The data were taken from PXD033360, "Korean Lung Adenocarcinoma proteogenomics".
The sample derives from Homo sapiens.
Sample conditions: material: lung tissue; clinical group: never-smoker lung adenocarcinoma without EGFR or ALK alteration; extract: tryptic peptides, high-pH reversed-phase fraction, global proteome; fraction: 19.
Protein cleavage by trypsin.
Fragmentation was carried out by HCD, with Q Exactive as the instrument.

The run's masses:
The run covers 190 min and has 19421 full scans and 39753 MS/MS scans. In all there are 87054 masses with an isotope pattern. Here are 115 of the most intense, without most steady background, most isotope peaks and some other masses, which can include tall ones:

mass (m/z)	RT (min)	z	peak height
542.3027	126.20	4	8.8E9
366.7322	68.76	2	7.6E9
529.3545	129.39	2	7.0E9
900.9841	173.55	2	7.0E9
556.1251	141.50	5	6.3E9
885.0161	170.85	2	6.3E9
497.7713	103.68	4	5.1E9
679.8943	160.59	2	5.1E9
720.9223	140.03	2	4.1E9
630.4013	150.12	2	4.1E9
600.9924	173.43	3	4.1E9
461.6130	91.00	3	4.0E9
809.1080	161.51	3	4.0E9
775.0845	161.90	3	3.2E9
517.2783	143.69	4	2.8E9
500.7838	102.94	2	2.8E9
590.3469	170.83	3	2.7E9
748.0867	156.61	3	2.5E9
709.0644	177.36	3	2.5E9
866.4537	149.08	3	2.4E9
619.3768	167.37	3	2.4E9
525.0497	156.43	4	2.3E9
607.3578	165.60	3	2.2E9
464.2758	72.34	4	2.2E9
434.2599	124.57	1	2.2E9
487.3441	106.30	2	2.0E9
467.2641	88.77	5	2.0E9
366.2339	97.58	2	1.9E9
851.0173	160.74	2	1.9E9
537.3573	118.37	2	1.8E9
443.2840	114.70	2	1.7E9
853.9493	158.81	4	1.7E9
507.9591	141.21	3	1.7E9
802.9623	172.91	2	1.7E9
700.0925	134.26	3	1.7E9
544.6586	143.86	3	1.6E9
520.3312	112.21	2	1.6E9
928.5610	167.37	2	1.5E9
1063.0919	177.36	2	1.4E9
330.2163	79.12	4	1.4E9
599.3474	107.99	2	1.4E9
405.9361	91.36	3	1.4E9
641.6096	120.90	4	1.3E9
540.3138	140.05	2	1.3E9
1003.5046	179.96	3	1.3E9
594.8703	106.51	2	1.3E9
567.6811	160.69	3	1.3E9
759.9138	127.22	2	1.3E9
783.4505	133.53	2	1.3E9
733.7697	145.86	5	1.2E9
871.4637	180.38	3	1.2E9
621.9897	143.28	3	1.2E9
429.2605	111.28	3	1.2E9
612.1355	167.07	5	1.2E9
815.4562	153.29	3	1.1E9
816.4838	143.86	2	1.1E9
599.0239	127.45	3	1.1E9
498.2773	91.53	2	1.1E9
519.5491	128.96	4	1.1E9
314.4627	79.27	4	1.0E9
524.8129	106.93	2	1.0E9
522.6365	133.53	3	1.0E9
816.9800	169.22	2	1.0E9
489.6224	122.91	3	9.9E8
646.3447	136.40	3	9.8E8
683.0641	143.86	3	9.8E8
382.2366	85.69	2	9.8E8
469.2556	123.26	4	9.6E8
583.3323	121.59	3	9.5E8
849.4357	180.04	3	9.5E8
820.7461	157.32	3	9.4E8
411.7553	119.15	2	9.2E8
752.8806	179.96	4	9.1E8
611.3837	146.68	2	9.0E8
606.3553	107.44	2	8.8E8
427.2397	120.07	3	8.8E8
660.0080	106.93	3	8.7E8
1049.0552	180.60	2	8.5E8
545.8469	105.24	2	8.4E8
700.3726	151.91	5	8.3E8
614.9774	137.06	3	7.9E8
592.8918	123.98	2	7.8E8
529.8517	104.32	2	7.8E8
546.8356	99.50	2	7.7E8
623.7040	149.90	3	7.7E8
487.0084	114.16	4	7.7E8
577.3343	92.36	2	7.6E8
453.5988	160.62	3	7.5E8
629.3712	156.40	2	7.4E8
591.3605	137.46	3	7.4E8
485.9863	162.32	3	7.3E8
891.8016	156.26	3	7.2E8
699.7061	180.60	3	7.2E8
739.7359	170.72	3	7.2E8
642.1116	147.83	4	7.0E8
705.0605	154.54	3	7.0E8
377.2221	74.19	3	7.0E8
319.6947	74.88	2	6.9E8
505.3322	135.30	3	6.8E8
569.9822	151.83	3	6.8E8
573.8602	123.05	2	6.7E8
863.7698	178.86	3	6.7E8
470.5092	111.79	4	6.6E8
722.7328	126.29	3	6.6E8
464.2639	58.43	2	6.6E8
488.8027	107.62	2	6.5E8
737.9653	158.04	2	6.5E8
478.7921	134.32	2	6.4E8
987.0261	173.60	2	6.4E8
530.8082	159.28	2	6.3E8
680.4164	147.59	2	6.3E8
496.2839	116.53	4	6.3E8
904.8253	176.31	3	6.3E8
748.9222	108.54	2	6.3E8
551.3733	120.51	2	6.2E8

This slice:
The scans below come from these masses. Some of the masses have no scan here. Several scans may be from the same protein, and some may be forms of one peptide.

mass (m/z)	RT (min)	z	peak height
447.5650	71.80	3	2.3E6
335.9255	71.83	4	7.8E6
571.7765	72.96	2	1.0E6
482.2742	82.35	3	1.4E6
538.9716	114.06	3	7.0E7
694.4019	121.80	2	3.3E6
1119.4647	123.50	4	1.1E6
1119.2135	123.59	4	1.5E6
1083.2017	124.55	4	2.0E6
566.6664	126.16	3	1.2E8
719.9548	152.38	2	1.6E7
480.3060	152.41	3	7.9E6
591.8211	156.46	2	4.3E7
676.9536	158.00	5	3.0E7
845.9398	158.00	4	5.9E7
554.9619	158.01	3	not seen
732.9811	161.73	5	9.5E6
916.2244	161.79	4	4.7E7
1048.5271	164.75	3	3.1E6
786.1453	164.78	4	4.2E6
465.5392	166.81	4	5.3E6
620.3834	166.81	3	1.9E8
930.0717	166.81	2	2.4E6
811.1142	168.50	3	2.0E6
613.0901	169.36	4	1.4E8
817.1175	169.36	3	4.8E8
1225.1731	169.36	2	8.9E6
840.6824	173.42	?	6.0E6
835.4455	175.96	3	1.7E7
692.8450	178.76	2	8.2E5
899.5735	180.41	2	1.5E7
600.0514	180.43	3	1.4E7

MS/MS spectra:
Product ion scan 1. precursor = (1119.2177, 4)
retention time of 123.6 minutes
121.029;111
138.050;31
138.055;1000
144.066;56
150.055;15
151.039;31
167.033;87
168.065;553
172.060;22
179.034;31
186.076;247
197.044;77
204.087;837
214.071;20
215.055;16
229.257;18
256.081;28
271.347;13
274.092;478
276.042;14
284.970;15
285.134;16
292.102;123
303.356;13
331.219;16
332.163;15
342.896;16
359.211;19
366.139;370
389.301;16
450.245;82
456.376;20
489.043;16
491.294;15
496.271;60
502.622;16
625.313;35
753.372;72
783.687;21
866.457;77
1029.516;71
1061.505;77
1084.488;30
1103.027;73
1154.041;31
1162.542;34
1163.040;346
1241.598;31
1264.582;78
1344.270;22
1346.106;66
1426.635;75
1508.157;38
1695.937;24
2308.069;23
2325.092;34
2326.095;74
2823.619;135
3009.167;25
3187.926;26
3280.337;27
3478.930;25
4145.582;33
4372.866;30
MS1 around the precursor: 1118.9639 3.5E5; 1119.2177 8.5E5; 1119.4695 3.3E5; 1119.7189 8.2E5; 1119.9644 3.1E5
Possible identities: {"(+229.16)-EHEGAIYPDNTTDFQR plus an N-glycan near 2352 Da; its composition is open": 0.90}
Matched peaks: 138.055 = HexNAc fragment oxonium | 144.066 = HexNAc fragment oxonium | 168.065 = HexNAc-2H2O oxonium | 186.076 = HexNAc-H2O oxonium | 204.087 = HexNAc oxonium | 274.092 = NeuAc-H2O oxonium | 292.102 = NeuAc oxonium | 331.219 = a1+ | 359.211 = b1+ | 366.139 = HexHexNAc oxonium | 450.245 = y3+ | 496.271 = b2+ | 625.313 = b3+ | 753.372 = b5+ | 866.457 = b6+ | 1029.516 = b7+ | 1061.505 = Y0++ | 1163.040 = Y1++ | 1241.598 = b9+ | 1264.582 = Y2++ | 1426.635 = Y4++ | 2325.092 = Y1+ | 2326.095 = Y1+ M+1

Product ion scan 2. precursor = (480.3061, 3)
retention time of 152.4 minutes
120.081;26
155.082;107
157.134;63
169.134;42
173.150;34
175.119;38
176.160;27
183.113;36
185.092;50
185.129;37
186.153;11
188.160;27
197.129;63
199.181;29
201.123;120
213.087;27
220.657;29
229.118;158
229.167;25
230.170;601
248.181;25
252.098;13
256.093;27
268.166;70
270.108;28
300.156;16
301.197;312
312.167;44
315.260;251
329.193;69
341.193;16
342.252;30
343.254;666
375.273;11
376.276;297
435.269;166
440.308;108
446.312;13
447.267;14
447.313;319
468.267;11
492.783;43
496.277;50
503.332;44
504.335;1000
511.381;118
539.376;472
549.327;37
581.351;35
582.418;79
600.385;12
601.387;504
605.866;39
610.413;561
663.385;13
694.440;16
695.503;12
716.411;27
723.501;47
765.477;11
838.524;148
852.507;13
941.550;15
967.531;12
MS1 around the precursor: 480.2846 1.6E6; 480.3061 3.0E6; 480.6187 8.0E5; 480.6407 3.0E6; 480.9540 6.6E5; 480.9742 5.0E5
Possible identities: {"(+229.16)-LPVALDPGAK(+229.16)": 0.99}
Matched peaks: 155.082 = int PG | 157.134 = int AL-CO | 169.134 = int PV-CO | 185.092 = int DP-CO | 185.129 = int AL | 197.129 = int PV | 201.123 = int LD-CO | 213.087 = int DP | 229.118 = int LD | 230.170 = tag ion | 268.166 = int PVA | 270.108 = int DPG | 300.156 = int ALD | 301.197 = y4++ | 315.260 = a1+ | 343.254 = b1+ | 376.276 = y1+ | 440.308 = b2+ | 447.313 = y2+ | 496.277 = int PVALD | 504.335 = y3+ | 511.381 = a3+ | 539.376 = b3+ | 582.418 = a4+ | 601.387 = y4+ | 610.413 = b4+ | 695.503 = a5+ | 716.411 = y5+ | 723.501 = b5+ | 838.524 = b6+

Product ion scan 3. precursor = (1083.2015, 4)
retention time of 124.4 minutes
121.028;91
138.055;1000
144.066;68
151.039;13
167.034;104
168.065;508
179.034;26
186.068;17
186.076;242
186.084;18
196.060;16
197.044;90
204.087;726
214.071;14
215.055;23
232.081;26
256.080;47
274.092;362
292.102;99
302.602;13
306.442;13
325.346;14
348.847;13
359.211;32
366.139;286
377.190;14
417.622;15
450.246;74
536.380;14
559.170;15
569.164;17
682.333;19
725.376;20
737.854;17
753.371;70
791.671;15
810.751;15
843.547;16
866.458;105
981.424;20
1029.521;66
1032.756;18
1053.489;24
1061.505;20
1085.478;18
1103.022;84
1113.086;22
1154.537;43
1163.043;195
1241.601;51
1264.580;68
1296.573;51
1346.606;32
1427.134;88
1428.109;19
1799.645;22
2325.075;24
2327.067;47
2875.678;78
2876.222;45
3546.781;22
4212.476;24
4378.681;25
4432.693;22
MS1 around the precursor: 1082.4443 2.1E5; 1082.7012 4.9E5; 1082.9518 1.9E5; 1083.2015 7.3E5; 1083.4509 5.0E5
Possible identities: {"(+229.16)-EHEGAIYPDNTTDFQR with an N-glycan of about 2206 Da, composition not settled, taking the precursor as the M+2 isotope peak": 0.90}
Matched peaks: 138.055 = HexNAc fragment oxonium | 144.066 = HexNAc fragment oxonium | 168.065 = HexNAc-2H2O oxonium | 186.076 = HexNAc-H2O oxonium | 204.087 = HexNAc oxonium | 274.092 = NeuAc-H2O oxonium | 292.102 = NeuAc oxonium | 359.211 = b1+ | 366.139 = HexHexNAc oxonium | 377.190 = b5++ | 450.246 = y3+ | 682.333 = b4+ | 725.376 = a5+ | 753.371 = b5+ | 866.458 = b6+ | 1029.521 = b7+ | 1061.505 = Y0++ | 1163.043 = Y1++ | 1241.601 = b9+ | 1264.580 = Y2++ | 2325.075 = Y1+

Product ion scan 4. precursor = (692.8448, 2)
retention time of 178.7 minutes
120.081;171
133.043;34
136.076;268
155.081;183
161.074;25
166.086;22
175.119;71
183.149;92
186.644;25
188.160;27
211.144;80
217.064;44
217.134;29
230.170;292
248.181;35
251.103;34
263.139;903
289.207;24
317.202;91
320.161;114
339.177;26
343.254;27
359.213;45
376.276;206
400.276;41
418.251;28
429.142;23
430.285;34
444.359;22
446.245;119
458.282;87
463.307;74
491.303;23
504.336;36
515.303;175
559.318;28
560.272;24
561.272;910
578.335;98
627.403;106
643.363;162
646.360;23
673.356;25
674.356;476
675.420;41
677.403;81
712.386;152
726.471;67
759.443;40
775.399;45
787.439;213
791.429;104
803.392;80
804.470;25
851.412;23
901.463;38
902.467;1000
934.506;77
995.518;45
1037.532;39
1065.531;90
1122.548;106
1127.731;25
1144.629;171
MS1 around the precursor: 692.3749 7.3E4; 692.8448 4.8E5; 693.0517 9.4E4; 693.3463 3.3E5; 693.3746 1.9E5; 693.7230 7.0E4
Possible identities: {"(+229.16)-SEDLLDYGPF": 0.99}
Matched peaks: 120.081 = imm F | 136.076 = imm Y | 155.081 = int GP | 166.086 = y1+ | 230.170 = tag ion | 263.139 = y2+ | 289.207 = a1+ | 317.202 = b1+ | 320.161 = y3+ | 418.251 = a2+ | 446.245 = b2+ | 561.272 = b3+ | 646.360 = a4+ | 674.356 = b4+ | 759.443 = a5+ | 787.439 = b5+ | 902.467 = b6+ | 1037.532 = a7+ | 1065.531 = b7+ | 1122.548 = b8+

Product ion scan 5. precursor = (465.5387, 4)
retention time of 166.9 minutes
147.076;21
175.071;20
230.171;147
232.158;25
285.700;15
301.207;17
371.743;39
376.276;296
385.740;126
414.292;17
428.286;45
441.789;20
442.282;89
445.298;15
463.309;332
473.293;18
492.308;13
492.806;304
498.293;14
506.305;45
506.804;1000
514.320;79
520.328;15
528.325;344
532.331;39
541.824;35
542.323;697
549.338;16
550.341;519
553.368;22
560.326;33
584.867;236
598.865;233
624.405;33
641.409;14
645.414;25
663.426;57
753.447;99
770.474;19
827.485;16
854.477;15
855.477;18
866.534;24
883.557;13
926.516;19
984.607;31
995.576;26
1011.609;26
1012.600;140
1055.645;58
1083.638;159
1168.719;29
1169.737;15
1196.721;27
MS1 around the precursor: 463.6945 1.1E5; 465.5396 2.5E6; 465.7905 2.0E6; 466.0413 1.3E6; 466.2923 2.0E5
Possible identities: {"(+229.16)-ALRAELEALLSSK(+229.16)": 0.99}
Matched peaks: 147.076 = int SS-CO | 175.071 = int SS | 230.171 = tag ion | 232.158 = y2++ | 285.700 = b3++ | 301.207 = b1+ | 376.276 = y1+ | 385.740 = b5++ | 414.292 = b2+ | 442.282 = b6++ | 445.298 = y2-H2O+ | 463.309 = y2+ | 498.293 = b7-NH3++ | 506.804 = b7++ | 532.331 = y3-H2O+ | 542.323 = b8++ | 550.341 = y3+ | 553.368 = b3-NH3+ | 598.865 = b9++ | 624.405 = b4-NH3+ | 645.414 = y4-H2O+ | 663.426 = y4+ | 753.447 = b5-NH3+ | 770.474 = b5+ | 866.534 = b6-NH3+ | 883.557 = b6+ | 984.607 = a7+ | 995.576 = b7-NH3+ | 1012.600 = b7+ | 1055.645 = a8+ | 1083.638 = b8+ | 1196.721 = b9+

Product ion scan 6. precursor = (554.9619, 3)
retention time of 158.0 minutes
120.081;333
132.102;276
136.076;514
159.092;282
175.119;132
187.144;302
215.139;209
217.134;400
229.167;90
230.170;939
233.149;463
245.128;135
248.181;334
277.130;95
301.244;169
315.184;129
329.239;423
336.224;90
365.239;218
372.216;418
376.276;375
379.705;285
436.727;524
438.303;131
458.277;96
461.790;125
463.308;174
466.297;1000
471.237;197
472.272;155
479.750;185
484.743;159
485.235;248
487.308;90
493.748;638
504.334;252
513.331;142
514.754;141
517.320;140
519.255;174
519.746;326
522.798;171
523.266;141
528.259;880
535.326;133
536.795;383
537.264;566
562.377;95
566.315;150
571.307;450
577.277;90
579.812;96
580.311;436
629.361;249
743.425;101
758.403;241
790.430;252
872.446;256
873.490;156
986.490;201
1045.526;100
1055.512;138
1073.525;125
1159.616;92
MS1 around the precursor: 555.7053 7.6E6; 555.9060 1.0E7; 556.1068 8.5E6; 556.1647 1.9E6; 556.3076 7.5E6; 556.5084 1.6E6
Possible identities: {"(+229.16)-VHYENNSPFLTI": 0.99}
Matched peaks: 120.081 = imm F | 132.102 = y1+ | 136.076 = imm Y | 215.139 = y2-H2O+ | 217.134 = int PF-CO | 230.170 = tag ion | 233.149 = y2+ | 245.128 = int PF | 301.244 = a1+ | 315.184 = b3++ | 329.239 = b1+ | 379.705 = b4++ | 436.727 = b5++ | 438.303 = a2+ | 466.297 = b2+ | 484.743 = b6-H2O++ | 485.235 = b6-NH3++ | 493.748 = b6++ | 528.259 = b7-H2O++ | 537.264 = b7++ | 577.277 = b8-NH3++ | 629.361 = b3+ | 758.403 = b4+ | 872.446 = b5+ | 986.490 = b6+ | 1045.526 = a7+ | 1055.512 = b7-H2O+ | 1073.525 = b7+

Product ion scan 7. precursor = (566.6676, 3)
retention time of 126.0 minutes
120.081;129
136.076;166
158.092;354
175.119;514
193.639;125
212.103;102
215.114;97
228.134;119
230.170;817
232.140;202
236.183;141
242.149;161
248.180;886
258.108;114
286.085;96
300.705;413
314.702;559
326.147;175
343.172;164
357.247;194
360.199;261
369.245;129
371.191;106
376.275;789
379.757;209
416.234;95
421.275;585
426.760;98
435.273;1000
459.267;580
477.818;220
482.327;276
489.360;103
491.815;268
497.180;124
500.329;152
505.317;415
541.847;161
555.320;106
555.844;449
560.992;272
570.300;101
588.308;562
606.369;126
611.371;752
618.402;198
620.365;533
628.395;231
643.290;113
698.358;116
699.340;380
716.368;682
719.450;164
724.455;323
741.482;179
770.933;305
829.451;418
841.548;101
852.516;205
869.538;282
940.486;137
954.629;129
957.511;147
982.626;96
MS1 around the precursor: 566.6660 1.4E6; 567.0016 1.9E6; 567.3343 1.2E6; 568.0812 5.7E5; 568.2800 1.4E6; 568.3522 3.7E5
Possible identities: {"(+229.16)-RLELQLQEVQGR": 0.99}
Matched peaks: 158.092 = y1-NH3+ | 175.119 = y1+ | 193.639 = b1++ | 215.114 = y2-NH3+ | 228.134 = int VQ | 230.170 = tag ion | 232.140 = y2+ | 242.149 = int LQ | 258.108 = int QE | 314.702 = b3++ | 343.172 = y3-NH3+ | 360.199 = y3+ | 371.191 = int ELQ | 426.760 = b5-NH3++ | 435.273 = b5++ | 459.267 = y4+ | 482.327 = b2-NH3+ | 491.815 = b6++ | 555.844 = b7++ | 560.992 = precursor-NH3+++ | 570.300 = y5-H2O+ | 588.308 = y5+ | 611.371 = b3-NH3+ | 620.365 = b8++ | 628.395 = b3+ | 698.358 = y6-H2O+ | 699.340 = y6-NH3+ | 716.368 = y6+ | 724.455 = b4-NH3+ | 741.482 = b4+ | 829.451 = y7+ | 841.548 = a5+ | 852.516 = b5-NH3+ | 869.538 = b5+ | 940.486 = y8-NH3+ | 954.629 = a6+ | 957.511 = y8+ | 982.626 = b6+

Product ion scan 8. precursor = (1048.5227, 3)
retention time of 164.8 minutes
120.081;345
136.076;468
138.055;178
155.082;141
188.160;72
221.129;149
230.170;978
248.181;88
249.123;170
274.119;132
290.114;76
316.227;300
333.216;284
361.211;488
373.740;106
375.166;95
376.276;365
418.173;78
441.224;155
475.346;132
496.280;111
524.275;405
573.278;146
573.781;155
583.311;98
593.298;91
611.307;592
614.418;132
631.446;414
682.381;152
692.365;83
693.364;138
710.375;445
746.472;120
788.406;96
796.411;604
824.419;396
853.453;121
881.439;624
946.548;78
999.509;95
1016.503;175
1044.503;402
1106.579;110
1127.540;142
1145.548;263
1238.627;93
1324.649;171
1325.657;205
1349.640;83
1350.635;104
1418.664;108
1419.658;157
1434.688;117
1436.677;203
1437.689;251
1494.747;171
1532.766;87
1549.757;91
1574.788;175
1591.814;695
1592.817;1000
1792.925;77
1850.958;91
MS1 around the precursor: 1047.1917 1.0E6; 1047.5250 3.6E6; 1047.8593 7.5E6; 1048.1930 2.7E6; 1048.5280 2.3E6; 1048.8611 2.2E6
Possible identities: {"(+229.16)-MYSVNGYTFGSLPGLSMC(+57.02)AEDRVK(+229.16) picked at isotope +3": 0.99}
Matched peaks: 120.081 = imm F | 136.076 = imm Y | 155.082 = int PG | 221.129 = int TF-CO | 230.170 = tag ion | 249.123 = int TF | 316.227 = y3++ | 333.216 = a1+ | 361.211 = b1+ | 373.740 = y4++ | 376.276 = y1+ | 475.346 = y2+ | 496.280 = a2+ | 524.275 = b2+ | 583.311 = a3+ | 593.298 = b3-H2O+ | 611.307 = b3+ | 614.418 = y3-NH3+ | 631.446 = y3+ | 682.381 = a4+ | 692.365 = b4-H2O+ | 693.364 = b4-H2O+ M+1 | 710.375 = b4+ | 746.472 = y4+ | 796.411 = y12++ | 824.419 = b5+ | 881.439 = b6+ | 946.548 = y6+ | 1016.503 = a7+ | 1044.503 = b7+ | 1106.579 = y7+ | 1127.540 = b8-H2O+ | 1145.548 = b8+ | 1324.649 = y9+ | 1325.657 = y9+ M+1 | 1349.640 = b10+ | 1350.635 = b10+ M+1 | 1418.664 = b11-H2O+ | 1419.658 = b11-NH3+ | 1436.677 = b11+ | 1437.689 = b11+ M+1 | 1549.757 = b12+ | 1574.788 = y12-NH3+ | 1591.814 = y12+ | 1592.817 = y12+ M+1

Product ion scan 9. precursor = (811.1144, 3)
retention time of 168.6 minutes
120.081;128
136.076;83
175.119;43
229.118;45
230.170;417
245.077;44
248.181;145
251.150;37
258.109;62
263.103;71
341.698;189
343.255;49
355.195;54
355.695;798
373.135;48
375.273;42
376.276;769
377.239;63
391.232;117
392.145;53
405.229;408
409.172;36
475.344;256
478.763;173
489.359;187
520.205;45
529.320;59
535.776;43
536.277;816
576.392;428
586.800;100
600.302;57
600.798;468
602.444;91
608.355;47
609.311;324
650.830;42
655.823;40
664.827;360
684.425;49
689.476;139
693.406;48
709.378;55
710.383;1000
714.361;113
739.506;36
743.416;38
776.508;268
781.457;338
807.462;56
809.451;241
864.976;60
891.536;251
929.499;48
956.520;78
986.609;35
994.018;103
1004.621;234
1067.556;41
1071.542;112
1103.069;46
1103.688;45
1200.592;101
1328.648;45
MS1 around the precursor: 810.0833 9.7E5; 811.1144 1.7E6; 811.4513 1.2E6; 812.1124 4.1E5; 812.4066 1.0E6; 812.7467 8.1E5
Possible identities: {"(+229.16)-FVD(-18.01)HVFDEQVIDSLTVK(+229.16)": 0.85}
Matched peaks: 120.081 = imm F | 229.118 = int ID | 230.170 = tag ion | 245.077 = int DE | 258.109 = int EQ | 263.103 = int FD | 355.695 = b4++ | 373.135 = int DEQ | 376.276 = y1+ | 377.239 = b1+ | 392.145 = int FDE | 405.229 = b5++ | 475.344 = y2+ | 478.763 = b6++ | 520.205 = int FDEQ | 536.277 = b7++ | 576.392 = y3+ | 600.798 = b8++ | 655.823 = b9-H2O++ | 664.827 = b9++ | 689.476 = y4+ | 710.383 = b4+ | 714.361 = b10++ | 776.508 = y5+ | 781.457 = a5+ | 809.451 = b5+ | 891.536 = y6+ | 956.520 = b6+ | 986.609 = y7-H2O+ | 1004.621 = y7+ | 1071.542 = b7+ | 1103.688 = y8+ | 1200.592 = b8+ | 1328.648 = b9+

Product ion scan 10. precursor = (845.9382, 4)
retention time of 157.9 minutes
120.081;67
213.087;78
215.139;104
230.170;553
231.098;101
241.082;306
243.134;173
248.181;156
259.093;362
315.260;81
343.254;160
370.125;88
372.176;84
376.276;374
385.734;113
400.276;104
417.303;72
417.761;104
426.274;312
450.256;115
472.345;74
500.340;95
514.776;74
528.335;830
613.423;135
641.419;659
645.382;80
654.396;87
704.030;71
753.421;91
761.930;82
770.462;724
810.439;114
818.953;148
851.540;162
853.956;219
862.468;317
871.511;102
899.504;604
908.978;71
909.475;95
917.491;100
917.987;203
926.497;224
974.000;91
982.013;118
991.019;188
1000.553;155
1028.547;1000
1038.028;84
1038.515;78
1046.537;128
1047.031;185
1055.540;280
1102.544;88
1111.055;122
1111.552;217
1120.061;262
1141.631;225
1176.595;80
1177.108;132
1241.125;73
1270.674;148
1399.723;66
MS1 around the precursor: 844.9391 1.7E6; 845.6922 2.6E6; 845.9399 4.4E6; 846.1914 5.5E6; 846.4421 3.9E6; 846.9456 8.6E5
Possible identities: {"(+229.16)-LGQLEEELEEEQSNSELLNDRYRK(+229.16) picked at isotope +1": 0.99}
Matched peaks: 215.139 = int LE-CO | 230.170 = tag ion | 231.098 = int EE-CO | 241.082 = int EE-H2O | 243.134 = int LE | 259.093 = int EE | 315.260 = a1+ | 343.254 = b1+ | 372.176 = int LEE | 376.276 = y1+ | 400.276 = b2+ | 417.761 = y4-NH3++ | 426.274 = y4++ | 500.340 = a3+ | 528.335 = b3+ | 613.423 = a4+ | 641.419 = b4+ | 645.382 = y8-NH3++ | 704.030 = y15+++ | 761.930 = y10++ | 770.462 = b5+ | 810.439 = y11-NH3++ | 818.953 = y11++ | 851.540 = y4+ | 853.956 = y12-NH3++ | 862.468 = y12++ | 871.511 = a6+ | 899.504 = b6+ | 917.491 = y13-H2O++ | 917.987 = y13-NH3++ | 926.497 = y13++ | 982.013 = y14-H2O++ | 991.019 = y14++ | 1000.553 = a7+ | 1028.547 = b7+ | 1046.537 = y15-H2O++ | 1047.031 = y15-NH3++ | 1055.540 = y15++ | 1111.055 = y16-H2O++ | 1111.552 = y16-NH3++ | 1120.061 = y16++ | 1141.631 = b8+ | 1176.595 = y17++ | 1241.125 = y18++ | 1270.674 = b9+ | 1399.723 = b10+

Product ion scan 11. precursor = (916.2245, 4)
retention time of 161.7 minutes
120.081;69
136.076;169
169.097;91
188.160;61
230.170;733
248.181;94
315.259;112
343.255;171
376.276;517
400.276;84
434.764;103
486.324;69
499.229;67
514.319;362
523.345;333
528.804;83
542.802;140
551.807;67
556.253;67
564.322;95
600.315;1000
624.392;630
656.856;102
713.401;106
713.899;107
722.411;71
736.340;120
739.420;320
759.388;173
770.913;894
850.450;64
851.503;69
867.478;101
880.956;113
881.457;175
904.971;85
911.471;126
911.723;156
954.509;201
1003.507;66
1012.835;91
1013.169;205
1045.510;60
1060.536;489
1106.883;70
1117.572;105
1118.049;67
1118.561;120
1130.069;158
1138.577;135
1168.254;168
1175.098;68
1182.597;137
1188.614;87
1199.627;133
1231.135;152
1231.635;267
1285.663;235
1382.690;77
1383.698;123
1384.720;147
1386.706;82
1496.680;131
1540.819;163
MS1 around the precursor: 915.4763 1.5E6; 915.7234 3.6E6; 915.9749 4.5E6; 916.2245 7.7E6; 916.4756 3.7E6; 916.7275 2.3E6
Possible identities: {"(+229.16)-LGNPTRSEDLLDYGPFRDVPAYSQDTFK(+229.16) picked at isotope +2": 0.99}
Matched peaks: 120.081 = imm F | 136.076 = imm Y | 169.097 = int PA | 230.170 = tag ion | 315.259 = a1+ | 343.255 = b1+ | 376.276 = y1+ | 400.276 = b2+ | 434.764 = b6++ | 486.324 = a3+ | 514.319 = b3+ | 523.345 = y2+ | 542.802 = b8++ | 600.315 = b9++ | 624.392 = y3+ | 656.856 = b10++ | 713.401 = b11++ | 713.899 = b11++ M+1 | 739.420 = y4+ | 759.388 = b18+++ | 770.913 = b12++ | 850.450 = y5-NH3+ | 867.478 = y5+ | 880.956 = b14++ | 881.457 = b14++ M+1 | 911.471 = precursor-NH3++++ | 911.723 = precursor-NH3++++ M+1 | 954.509 = y6+ | 1012.835 = b25+++ | 1013.169 = b25+++ M+1 | 1060.536 = y16++ | 1117.572 = y7+ | 1118.049 = y17++ | 1130.069 = b18-NH3++ | 1138.577 = b18++ | 1182.597 = b9-NH3+ | 1188.614 = y8+ | 1199.627 = b9+ | 1231.135 = y19++ | 1231.635 = y19++ M+1 | 1285.663 = y9+ | 1384.720 = y10+ | 1540.819 = b12+

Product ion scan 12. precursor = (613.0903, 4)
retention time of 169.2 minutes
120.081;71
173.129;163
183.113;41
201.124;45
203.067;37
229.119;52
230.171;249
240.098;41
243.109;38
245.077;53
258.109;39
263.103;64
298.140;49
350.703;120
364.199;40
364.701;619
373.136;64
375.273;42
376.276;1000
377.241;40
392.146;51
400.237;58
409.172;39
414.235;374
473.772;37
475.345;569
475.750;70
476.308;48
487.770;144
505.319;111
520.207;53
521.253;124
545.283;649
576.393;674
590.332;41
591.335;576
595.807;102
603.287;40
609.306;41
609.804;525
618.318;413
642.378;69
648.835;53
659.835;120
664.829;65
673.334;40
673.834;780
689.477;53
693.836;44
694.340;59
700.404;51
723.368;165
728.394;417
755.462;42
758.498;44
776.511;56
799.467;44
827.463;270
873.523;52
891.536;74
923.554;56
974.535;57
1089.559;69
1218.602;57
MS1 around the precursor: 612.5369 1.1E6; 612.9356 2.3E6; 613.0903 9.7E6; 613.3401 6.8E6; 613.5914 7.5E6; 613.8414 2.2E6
Against scan 9, the neutral mass is about 18.01 Da heavier. Recurring here: that scan's b1+, y1+, y2+, y3+, y4+, y5+ and y6+. Moved by the same mass, divided by the ion's charge: scan 9's b4+ to 728.394, b4++ to 364.701, b5+ to 827.463, b5++ to 414.235, b6+ to 974.535.
Possible identities: {"(+229.16)-FVDHVFDEQVIDSLTVK(+229.16)": 0.99}
Matched peaks: 120.081 = imm F | 173.129 = int SL-CO | 183.113 = int SL-H2O | 201.124 = int SL | 203.067 = int DS | 229.119 = int ID | 230.171 = tag ion | 240.098 = int EQ-H2O | 245.077 = int DE | 258.109 = int EQ | 263.103 = int FD | 364.701 = b4++ | 373.136 = int DEQ | 376.276 = y1+ | 377.241 = b1+ | 392.146 = int FDE | 414.235 = b5++ | 475.345 = y2+ | 476.308 = b2+ | 487.770 = b6++ | 520.207 = int FDEQ | 545.283 = b7++ | 576.393 = y3+ | 591.335 = b3+ | 609.804 = b8++ | 664.829 = b9-H2O++ | 673.834 = b9++ | 689.477 = y4+ | 700.404 = a4+ | 723.368 = b10++ | 728.394 = b4+ | 758.498 = y5-H2O+ | 776.511 = y5+ | 799.467 = a5+ | 827.463 = b5+ | 873.523 = y6-H2O+ | 891.536 = y6+ | 974.535 = b6+ | 1089.559 = b7+ | 1218.602 = b8+

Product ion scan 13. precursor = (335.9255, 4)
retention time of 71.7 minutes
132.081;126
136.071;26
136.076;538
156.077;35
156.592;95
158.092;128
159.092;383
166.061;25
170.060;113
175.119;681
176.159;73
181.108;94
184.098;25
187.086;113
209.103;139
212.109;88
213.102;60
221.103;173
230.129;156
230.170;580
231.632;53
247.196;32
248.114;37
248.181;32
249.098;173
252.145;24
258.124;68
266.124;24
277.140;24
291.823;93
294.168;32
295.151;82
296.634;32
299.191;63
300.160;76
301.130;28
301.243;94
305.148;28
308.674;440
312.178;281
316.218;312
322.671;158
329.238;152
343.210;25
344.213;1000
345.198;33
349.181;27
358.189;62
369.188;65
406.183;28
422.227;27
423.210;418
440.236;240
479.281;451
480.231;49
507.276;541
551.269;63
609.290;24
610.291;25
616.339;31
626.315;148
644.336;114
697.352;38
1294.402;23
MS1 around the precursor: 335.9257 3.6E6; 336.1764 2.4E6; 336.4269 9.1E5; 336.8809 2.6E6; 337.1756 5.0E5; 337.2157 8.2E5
Possible identities: {"(+229.16)-NYHAWQHR": 0.99}
Matched peaks: 136.076 = imm Y | 156.592 = y2++ | 158.092 = y1-NH3+ | 159.092 = imm W | 175.119 = y1+ | 181.108 = int HA-CO | 209.103 = int HA | 212.109 = y3-NH3++ | 230.129 = int AW-CO | 230.170 = tag ion | 258.124 = int AW | 266.124 = int QH | 294.168 = y2-H2O+ | 295.151 = y2-NH3+ | 301.130 = int YH | 305.148 = y4-NH3++ | 312.178 = y2+ | 316.218 = a1+ | 322.671 = b3++ | 344.213 = b1+ | 349.181 = y5++ | 358.189 = b4++ | 422.227 = y3-H2O+ | 423.210 = y3-NH3+ | 440.236 = y3+ | 479.281 = a2+ | 507.276 = b2+ | 609.290 = y4-NH3+ | 616.339 = a3+ | 626.315 = y4+ | 644.336 = b3+ | 697.352 = y5+

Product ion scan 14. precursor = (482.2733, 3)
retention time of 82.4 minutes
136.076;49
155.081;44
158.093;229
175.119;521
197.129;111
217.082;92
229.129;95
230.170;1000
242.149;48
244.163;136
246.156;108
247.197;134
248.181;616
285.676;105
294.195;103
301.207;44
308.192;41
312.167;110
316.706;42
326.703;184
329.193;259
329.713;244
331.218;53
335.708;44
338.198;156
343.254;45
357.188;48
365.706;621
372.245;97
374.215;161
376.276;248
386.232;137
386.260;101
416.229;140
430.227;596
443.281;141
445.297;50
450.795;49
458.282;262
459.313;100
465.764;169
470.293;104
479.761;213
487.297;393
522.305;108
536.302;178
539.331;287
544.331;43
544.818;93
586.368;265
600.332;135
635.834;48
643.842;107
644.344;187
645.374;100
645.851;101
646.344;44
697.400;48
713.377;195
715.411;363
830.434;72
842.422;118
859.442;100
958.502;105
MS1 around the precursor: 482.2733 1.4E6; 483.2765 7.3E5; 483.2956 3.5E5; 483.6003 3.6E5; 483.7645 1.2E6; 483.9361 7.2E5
Possible identities: {"(+229.16)-TRQDEVLQAR": 0.99}
Matched peaks: 158.093 = y1-NH3+ | 175.119 = y1+ | 229.129 = y2-NH3+ | 230.170 = tag ion | 242.149 = int LQ | 244.163 = b2++ | 246.156 = y2+ | 308.192 = b3++ | 331.218 = b1+ | 357.188 = y3-NH3+ | 365.706 = b4++ | 374.215 = y3+ | 430.227 = b5++ | 470.293 = b2-NH3+ | 479.761 = b6++ | 487.297 = y4+ | 536.302 = b7++ | 586.368 = y5+ | 600.332 = b8++ | 697.400 = y6-H2O+ | 713.377 = b4-NH3+ | 715.411 = y6+ | 830.434 = y7+ | 842.422 = b5-NH3+ | 859.442 = b5+

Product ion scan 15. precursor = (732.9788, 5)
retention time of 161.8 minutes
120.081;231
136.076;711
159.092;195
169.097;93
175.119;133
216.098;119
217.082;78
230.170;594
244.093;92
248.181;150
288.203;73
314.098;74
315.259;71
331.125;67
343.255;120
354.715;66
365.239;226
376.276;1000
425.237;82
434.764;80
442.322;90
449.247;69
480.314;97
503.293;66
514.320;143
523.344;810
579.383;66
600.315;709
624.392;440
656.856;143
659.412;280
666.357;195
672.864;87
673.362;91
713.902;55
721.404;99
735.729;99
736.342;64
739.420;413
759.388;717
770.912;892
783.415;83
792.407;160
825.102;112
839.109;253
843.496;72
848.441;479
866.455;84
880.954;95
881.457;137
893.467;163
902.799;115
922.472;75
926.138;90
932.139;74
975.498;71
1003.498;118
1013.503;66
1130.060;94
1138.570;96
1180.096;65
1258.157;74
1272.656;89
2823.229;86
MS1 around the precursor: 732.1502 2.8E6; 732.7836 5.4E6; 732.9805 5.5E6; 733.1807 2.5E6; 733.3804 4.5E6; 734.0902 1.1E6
Possible identities: {"(+229.16)-LGNPTRSEDLLDYGPFRDVPAYSQDTFK(+229.16) picked at isotope +1": 0.80, "(+229.16)-LGNPTRSEDLLDYGPFRDVPAYSQ(+0.98)DTFK(+229.16)": 0.15}
The extra dalton could be deamidation or an isotope peak.
Matched peaks under the best match: 120.081 = imm F | 136.076 = imm Y | 169.097 = int PA | 216.098 = int SQ | 217.082 = int SE | 230.170 = tag ion | 244.093 = int QD | 315.259 = a1+ | 331.125 = int SQD | 343.255 = b1+ | 376.276 = y1+ | 425.237 = y5-H2O++ | 434.764 = b6++ | 514.320 = b3+ | 523.344 = y2+ | 600.315 = b9++ | 624.392 = y3+ | 656.856 = b10++ | 721.404 = y4-H2O+ | 739.420 = y4+ | 759.388 = b18+++ | 770.912 = b12++ | 792.407 = b19+++ | 848.441 = b21+++ | 880.954 = b14++ | 881.457 = b14++ M+1 | 902.799 = b22+++ | 1130.060 = b18-NH3++ | 1138.570 = b18++

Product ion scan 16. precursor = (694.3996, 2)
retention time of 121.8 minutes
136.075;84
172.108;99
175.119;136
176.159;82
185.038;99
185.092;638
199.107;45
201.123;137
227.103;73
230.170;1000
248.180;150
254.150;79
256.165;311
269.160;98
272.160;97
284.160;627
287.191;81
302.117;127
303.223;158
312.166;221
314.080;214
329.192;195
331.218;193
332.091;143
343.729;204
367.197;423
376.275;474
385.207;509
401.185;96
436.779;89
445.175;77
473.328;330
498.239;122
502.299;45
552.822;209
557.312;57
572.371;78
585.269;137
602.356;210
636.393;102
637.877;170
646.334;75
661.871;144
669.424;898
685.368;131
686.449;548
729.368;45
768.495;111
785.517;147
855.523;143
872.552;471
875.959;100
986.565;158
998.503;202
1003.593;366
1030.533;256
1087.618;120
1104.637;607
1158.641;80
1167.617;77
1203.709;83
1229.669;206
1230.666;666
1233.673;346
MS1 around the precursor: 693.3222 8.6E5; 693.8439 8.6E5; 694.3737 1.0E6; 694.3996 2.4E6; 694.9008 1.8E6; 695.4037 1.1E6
Possible identities: {"(+42.01)-AAVTMSVPGRK(+229.16)": 0.99}
Matched peaks: 185.092 = b2+ | 201.123 = int VT | 230.170 = tag ion | 254.150 = int VPG | 256.165 = a3+ | 272.160 = int AVT | 284.160 = b3+ | 367.197 = b4-H2O+ | 376.275 = y1+ | 385.207 = b4+ | 436.779 = y6++ | 498.239 = b5-H2O+ | 502.299 = y7++ | 552.822 = y8++ | 572.371 = y3-NH3+ | 585.269 = b6-H2O+ | 602.356 = y9++ | 637.877 = y10++ | 669.424 = y4-NH3+ | 686.449 = y4+ | 768.495 = y5-NH3+ | 785.517 = y5+ | 855.523 = y6-NH3+ | 872.552 = y6+ | 986.565 = y7-NH3+ | 1003.593 = y7+ | 1087.618 = y8-NH3+ | 1104.637 = y8+ | 1203.709 = y9+
Another precursor seems to contribute: (+229.16)-TPEAGLAGRPSPWTTPGR, 3+, precursor 694.04. Ions: 175.119 = y1+ | 329.192 = y3+ | 557.312 = b3+ | 685.368 = b5+ | 998.503 = y9+

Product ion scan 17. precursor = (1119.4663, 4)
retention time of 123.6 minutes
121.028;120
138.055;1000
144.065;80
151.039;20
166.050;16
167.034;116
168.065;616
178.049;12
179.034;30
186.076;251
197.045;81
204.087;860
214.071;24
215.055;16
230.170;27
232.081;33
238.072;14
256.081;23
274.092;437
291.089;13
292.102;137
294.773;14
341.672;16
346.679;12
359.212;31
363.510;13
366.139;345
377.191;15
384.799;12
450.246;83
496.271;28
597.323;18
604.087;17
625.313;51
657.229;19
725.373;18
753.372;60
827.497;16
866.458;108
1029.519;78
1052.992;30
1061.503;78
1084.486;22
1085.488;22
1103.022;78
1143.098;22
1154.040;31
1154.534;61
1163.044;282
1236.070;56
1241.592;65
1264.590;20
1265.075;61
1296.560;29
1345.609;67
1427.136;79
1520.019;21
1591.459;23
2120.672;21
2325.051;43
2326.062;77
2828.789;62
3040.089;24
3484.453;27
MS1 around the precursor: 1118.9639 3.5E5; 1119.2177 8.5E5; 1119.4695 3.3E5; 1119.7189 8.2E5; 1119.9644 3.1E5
Possible identities: {"(+229.16)-EHEGAIYPDN(+2350.83)TTDFQR picked at isotope +2": 0.90}
Matched peaks: 138.055 = HexNAc fragment oxonium | 144.065 = HexNAc fragment oxonium | 168.065 = HexNAc-2H2O oxonium | 186.076 = HexNAc-H2O oxonium | 204.087 = HexNAc oxonium | 230.170 = tag ion | 274.092 = NeuAc-H2O oxonium | 292.102 = NeuAc oxonium | 341.672 = b4++ | 359.212 = b1+ | 366.139 = HexHexNAc oxonium | 377.191 = b5++ | 450.246 = y3+ | 496.271 = b2+ | 597.323 = a3+ | 625.313 = b3+ | 657.229 = HexHexNAcNeuAc oxonium | 725.373 = a5+ | 753.372 = b5+ | 866.458 = b6+ | 1029.519 = b7+ | 1061.503 = Y0++ | 1163.044 = Y1++ | 1236.070 = Y1+Fuc++ | 1241.592 = b9+ | 1264.590 = Y2++ | 1345.609 = Y3++

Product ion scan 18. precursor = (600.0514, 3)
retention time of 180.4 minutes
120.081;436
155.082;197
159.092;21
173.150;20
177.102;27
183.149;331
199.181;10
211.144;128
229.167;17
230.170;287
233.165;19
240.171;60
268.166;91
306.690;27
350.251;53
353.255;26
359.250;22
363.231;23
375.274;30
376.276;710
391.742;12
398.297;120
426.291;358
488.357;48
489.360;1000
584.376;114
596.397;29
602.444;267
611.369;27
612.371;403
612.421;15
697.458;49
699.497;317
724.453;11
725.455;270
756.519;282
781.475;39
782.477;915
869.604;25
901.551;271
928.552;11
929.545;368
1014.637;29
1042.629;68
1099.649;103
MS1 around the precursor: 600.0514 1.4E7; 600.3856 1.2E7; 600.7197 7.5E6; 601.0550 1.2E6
Possible identities: {"(+229.16)-PVWLGFLGPIIK(+229.16)": 0.99}
Matched peaks: 120.081 = imm F | 155.082 = int GP | 159.092 = imm W | 183.149 = int PI-CO | 211.144 = int PI | 230.170 = tag ion | 268.166 = int LGP | 350.251 = y4++ | 359.250 = y1-NH3+ | 376.276 = y1+ | 398.297 = a2+ | 426.291 = b2+ | 489.360 = y2+ | 584.376 = a3+ | 602.444 = y3+ | 612.371 = b3+ | 697.458 = a4+ | 699.497 = y4+ | 725.455 = b4+ | 756.519 = y5+ | 782.477 = b5+ | 869.604 = y6+ | 901.551 = a6+ | 929.545 = b6+ | 1014.637 = a7+ | 1042.629 = b7+ | 1099.649 = b8+

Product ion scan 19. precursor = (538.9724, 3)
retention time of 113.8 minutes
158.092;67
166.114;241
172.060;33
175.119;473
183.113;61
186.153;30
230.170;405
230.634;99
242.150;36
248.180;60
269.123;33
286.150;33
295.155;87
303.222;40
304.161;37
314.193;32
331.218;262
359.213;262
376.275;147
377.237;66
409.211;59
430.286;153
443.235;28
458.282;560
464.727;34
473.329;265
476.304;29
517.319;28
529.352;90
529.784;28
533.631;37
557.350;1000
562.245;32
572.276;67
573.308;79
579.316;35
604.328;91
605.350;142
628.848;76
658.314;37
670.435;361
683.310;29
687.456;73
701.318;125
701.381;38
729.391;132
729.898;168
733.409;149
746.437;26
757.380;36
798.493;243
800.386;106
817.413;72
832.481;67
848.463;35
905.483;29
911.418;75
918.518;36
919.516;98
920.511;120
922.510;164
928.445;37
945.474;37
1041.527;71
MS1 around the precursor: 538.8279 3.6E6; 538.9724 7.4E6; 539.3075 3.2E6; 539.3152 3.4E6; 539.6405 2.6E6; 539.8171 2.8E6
Possible identities: {"(+229.16)-EVVLQVEEERR": 0.99}
Matched peaks: 158.092 = y1-NH3+ | 166.114 = y2++ | 175.119 = y1+ | 230.170 = tag ion | 230.634 = y3++ | 242.150 = int LQ | 286.150 = y4-H2O++ | 295.155 = y4++ | 314.193 = y2-NH3+ | 331.218 = y2+ | 359.213 = b1+ | 409.211 = y6++ | 430.286 = a2+ | 443.235 = y3-NH3+ | 458.282 = b2+ | 464.727 = y7-NH3++ | 529.352 = a3+ | 529.784 = y8++ | 557.350 = b3+ | 572.276 = y4-NH3+ | 579.316 = y9++ | 628.848 = y10++ | 670.435 = b4+ | 701.318 = y5-NH3+ | 798.493 = b5+ | 800.386 = y6-NH3+ | 817.413 = y6+ | 928.445 = y7-NH3+ | 945.474 = y7+ | 1041.527 = y8-NH3+

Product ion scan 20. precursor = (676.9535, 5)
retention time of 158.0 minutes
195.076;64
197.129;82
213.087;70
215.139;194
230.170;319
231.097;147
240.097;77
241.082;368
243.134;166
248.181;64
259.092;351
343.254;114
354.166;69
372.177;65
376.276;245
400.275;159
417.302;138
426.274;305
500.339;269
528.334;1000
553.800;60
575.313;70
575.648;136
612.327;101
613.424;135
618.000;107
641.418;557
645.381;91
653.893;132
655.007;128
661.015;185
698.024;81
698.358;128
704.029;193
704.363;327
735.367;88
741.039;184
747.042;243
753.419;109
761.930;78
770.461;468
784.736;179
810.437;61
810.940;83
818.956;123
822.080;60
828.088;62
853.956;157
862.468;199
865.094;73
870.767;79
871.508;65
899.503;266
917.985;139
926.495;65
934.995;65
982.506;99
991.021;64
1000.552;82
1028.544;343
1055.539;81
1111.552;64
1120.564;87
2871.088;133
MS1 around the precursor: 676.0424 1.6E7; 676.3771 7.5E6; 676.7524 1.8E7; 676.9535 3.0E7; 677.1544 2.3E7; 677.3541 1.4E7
Possible identities: {"(+229.16)-LGQLEEELEEEQSNSELLNDRYRK(+229.16) picked at isotope +1": 0.99}
Matched peaks: 215.139 = int LE-CO | 230.170 = tag ion | 231.097 = int EE-CO | 241.082 = int EE-H2O | 243.134 = int LE | 259.092 = int EE | 343.254 = b1+ | 354.166 = int LEE-H2O | 372.177 = int LEE | 376.276 = y1+ | 400.275 = b2+ | 426.274 = y4++ | 500.339 = a3+ | 528.334 = b3+ | 575.313 = y12+++ | 575.648 = y12+++ M+1 | 613.424 = a4+ | 618.000 = y13+++ | 641.418 = b4+ | 645.381 = y8-NH3++ | 653.893 = y8++ | 661.015 = y14+++ | 704.029 = y15+++ | 704.363 = y15+++ M+1 | 747.042 = y16+++ | 753.419 = y10-NH3++ | 761.930 = y10++ | 770.461 = b5+ | 784.736 = y17+++ | 810.437 = y11-NH3++ | 810.940 = y11-NH3++ M+1 | 818.956 = y11++ | 853.956 = y12-NH3++ | 862.468 = y12++ | 870.767 = y19+++ | 871.508 = a6+ | 899.503 = b6+ | 917.985 = y13-NH3++ | 926.495 = y13++ | 982.506 = y14-NH3++ | 991.021 = y14++ | 1000.552 = a7+ | 1028.544 = b7+ | 1055.539 = y15++ | 1111.552 = y16-NH3++

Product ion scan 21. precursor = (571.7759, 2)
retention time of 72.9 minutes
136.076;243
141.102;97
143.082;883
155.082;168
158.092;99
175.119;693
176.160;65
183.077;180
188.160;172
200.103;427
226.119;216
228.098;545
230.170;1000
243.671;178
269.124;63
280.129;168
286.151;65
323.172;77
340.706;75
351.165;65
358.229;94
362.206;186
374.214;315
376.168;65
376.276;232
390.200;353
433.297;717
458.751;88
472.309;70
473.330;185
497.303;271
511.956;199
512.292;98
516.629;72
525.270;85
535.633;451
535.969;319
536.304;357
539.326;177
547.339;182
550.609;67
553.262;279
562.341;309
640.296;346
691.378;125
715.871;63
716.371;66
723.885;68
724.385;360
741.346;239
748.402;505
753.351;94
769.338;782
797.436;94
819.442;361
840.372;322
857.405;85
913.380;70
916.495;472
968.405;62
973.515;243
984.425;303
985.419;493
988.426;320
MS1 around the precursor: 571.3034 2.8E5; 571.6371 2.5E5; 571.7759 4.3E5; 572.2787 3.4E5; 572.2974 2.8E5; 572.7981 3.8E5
Possible identities: {"(+229.16)-C(+57.02)YSEAQR": 0.99}
Matched peaks: 136.076 = imm Y | 158.092 = y1-NH3+ | 175.119 = y1+ | 230.170 = tag ion | 286.151 = y2-NH3+ | 362.206 = a1+ | 374.214 = y3+ | 390.200 = b1+ | 525.270 = a2+ | 553.262 = b2+ | 640.296 = b3+ | 741.346 = a4+ | 753.351 = y6+ | 769.338 = b4+ | 840.372 = b5+

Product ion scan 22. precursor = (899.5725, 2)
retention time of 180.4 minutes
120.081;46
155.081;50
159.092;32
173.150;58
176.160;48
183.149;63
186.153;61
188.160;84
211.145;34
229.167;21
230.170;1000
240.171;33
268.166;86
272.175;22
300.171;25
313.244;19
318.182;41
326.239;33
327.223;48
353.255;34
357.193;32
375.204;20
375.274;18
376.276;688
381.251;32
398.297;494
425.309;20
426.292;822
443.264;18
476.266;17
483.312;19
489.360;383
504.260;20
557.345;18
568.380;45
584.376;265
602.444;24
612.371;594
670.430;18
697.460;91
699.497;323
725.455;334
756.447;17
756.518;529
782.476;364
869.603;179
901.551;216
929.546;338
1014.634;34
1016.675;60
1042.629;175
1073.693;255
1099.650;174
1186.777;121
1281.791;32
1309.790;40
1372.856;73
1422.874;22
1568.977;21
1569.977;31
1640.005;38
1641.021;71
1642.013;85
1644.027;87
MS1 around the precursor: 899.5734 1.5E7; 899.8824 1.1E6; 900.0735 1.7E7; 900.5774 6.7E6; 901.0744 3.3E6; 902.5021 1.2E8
Same neutral mass as scan 18, in a different charge state and at about the same time. The peaks in common include that scan's b7+, b8+, y1+, y2+, y3+, y4+, y5+ and y6+.
Possible identities: {"(+229.16)-PVWLGFLGPIIK(+229.16)": 0.99}
Matched peaks: 120.081 = imm F | 155.081 = int GP | 159.092 = imm W | 183.149 = int PI-CO | 211.145 = int PI | 230.170 = tag ion | 268.166 = int LGP | 272.175 = int WL-CO | 300.171 = int WL | 318.182 = int LGF | 327.223 = b1+ | 357.193 = int WLG | 375.204 = int GFLG | 376.276 = y1+ | 381.251 = int LGPI | 398.297 = a2+ | 426.292 = b2+ | 489.360 = y2+ | 504.260 = int WLGF | 584.376 = a3+ | 602.444 = y3+ | 612.371 = b3+ | 697.460 = a4+ | 699.497 = y4+ | 725.455 = b4+ | 756.518 = y5+ | 782.476 = b5+ | 869.603 = y6+ | 901.551 = a6+ | 929.546 = b6+ | 1014.634 = a7+ | 1016.675 = y7+ | 1042.629 = b7+ | 1073.693 = y8+ | 1099.650 = b8+ | 1186.777 = y9+ | 1281.791 = a10+ | 1309.790 = b10+ | 1372.856 = y10+ | 1422.874 = b11+

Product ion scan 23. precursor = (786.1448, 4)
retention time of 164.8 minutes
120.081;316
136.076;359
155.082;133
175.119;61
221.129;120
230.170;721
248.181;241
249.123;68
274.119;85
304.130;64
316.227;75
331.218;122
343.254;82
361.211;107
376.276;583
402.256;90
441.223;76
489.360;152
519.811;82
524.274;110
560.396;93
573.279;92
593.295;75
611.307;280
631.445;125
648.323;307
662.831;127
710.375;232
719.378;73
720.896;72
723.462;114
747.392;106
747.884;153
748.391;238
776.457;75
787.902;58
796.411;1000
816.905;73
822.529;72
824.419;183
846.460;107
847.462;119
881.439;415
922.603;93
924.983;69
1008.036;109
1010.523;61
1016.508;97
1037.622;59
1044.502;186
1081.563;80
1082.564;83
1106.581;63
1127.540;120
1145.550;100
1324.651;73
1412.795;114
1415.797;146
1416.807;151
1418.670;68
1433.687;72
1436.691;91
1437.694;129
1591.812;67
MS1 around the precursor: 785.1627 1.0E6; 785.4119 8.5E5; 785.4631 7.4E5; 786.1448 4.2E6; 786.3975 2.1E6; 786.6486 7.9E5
Possible identities: {"(+229.16)-MYSVNGYTFGSLPGLSMC(+57.02)AEDRVK(+229.16) picked at isotope +1": 0.99}
Matched peaks: 120.081 = imm F | 136.076 = imm Y | 155.082 = int PG | 221.129 = int TF-CO | 230.170 = tag ion | 249.123 = int TF | 316.227 = y3++ | 361.211 = b1+ | 376.276 = y1+ | 524.274 = b2+ | 593.295 = b3-H2O+ | 611.307 = b3+ | 631.445 = y3+ | 662.831 = y9++ | 710.375 = b4+ | 719.378 = y10++ | 747.884 = y11++ | 748.391 = y11++ M+1 | 787.902 = y12-NH3++ | 796.411 = y12++ | 824.419 = b5+ | 881.439 = b6+ | 924.983 = y15++ | 1016.508 = a7+ | 1044.502 = b7+ | 1106.581 = y7+ | 1127.540 = b8-H2O+ | 1145.550 = b8+ | 1324.651 = y9+ | 1418.670 = b11-H2O+ | 1591.812 = y12+

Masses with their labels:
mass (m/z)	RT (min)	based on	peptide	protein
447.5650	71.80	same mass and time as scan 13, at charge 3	(+229.16)-NYHAWQHR	FNTA
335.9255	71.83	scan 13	(+229.16)-NYHAWQHR	FNTA
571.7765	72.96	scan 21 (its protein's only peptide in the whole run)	(+229.16)-C(+57.02)YSEAQR	LRP10 (rests on one peptide)
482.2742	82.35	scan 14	(+229.16)-TRQDEVLQAR	MYH14
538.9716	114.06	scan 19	(+229.16)-EVVLQVEEERR	MYH14
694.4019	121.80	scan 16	(+42.01)-AAVTMSVPGRK(+229.16)	MYH14
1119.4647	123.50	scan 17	(+229.16)-EHEGAIYPDN(+2350.83)TTDFQR picked at isotope +2	CP
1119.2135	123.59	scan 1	(+229.16)-EHEGAIYPDNTTDFQR with an N-glycan of about 2352 Da, composition not settled	CP
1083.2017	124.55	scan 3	(+229.16)-EHEGAIYPDNTTDFQR with an N-glycan of about 2206 Da, composition not settled, taking the precursor as the M+2 isotope peak	CP
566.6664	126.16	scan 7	(+229.16)-RLELQLQEVQGR	MYH14
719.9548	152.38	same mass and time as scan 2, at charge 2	(+229.16)-LPVALDPGAK(+229.16)	RPN1
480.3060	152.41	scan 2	(+229.16)-LPVALDPGAK(+229.16)	RPN1
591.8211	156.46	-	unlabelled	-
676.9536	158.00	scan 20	(+229.16)-LGQLEEELEEEQSNSELLNDRYRK(+229.16) picked at isotope +1	MYH14
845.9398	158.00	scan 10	(+229.16)-LGQLEEELEEEQSNSELLNDRYRK(+229.16) picked at isotope +1	MYH14
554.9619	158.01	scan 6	(+229.16)-VHYENNSPFLTI	RPN1
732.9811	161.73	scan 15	(+229.16)-LGNPTRSEDLLDYGPFRDVPAYSQDTFK(+229.16) picked at isotope +1 (uncertain)	RPN1
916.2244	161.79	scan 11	(+229.16)-LGNPTRSEDLLDYGPFRDVPAYSQDTFK(+229.16) picked at isotope +2	RPN1
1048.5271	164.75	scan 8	(+229.16)-MYSVNGYTFGSLPGLSMC(+57.02)AEDRVK(+229.16) picked at isotope +3	CP
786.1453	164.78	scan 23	(+229.16)-MYSVNGYTFGSLPGLSMC(+57.02)AEDRVK(+229.16) picked at isotope +1	CP
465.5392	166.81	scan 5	(+229.16)-ALRAELEALLSSK(+229.16)	MYH14
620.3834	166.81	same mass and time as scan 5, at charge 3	(+229.16)-ALRAELEALLSSK(+229.16)	MYH14
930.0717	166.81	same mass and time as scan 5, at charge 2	(+229.16)-ALRAELEALLSSK(+229.16)	MYH14
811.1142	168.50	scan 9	(+229.16)-FVD(-18.01)HVFDEQVIDSLTVK(+229.16)	RPN1
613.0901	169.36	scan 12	(+229.16)-FVDHVFDEQVIDSLTVK(+229.16)	RPN1
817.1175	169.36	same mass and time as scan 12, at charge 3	(+229.16)-FVDHVFDEQVIDSLTVK(+229.16)	RPN1
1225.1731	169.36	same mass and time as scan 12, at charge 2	(+229.16)-FVDHVFDEQVIDSLTVK(+229.16)	RPN1
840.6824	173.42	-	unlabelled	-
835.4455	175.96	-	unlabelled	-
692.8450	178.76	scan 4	(+229.16)-SEDLLDYGPF	RPN1
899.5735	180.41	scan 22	(+229.16)-PVWLGFLGPIIK(+229.16)	CP
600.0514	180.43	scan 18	(+229.16)-PVWLGFLGPIIK(+229.16)	CP

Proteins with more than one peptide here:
- Scans 1, 3, 8, 17, 18, 22 and 23: 3 peptides of Ceruloplasmin (CP, P00450). These scans cover residues 87-98, 129-144 and 259-282 of its 1065 residues.
- Scans 2, 4, 6, 9, 11, 12 and 15: 5 peptides of Dolichyl-diphosphooligosaccharide--protein glycosyltransferase subunit 1 (RPN1, P04843). These scans cover residues 117-126, 188-227 and 355-371 of its 607 residues.
- Scans 5, 7, 10, 14, 16, 19 and 20: 6 peptides of Myosin-14 (MYH14, Q7Z406). These scans cover residues 2-12, 865-874, 1273-1284, 1525-1537, 1755-1778 and 1870-1880 of its 1995 residues.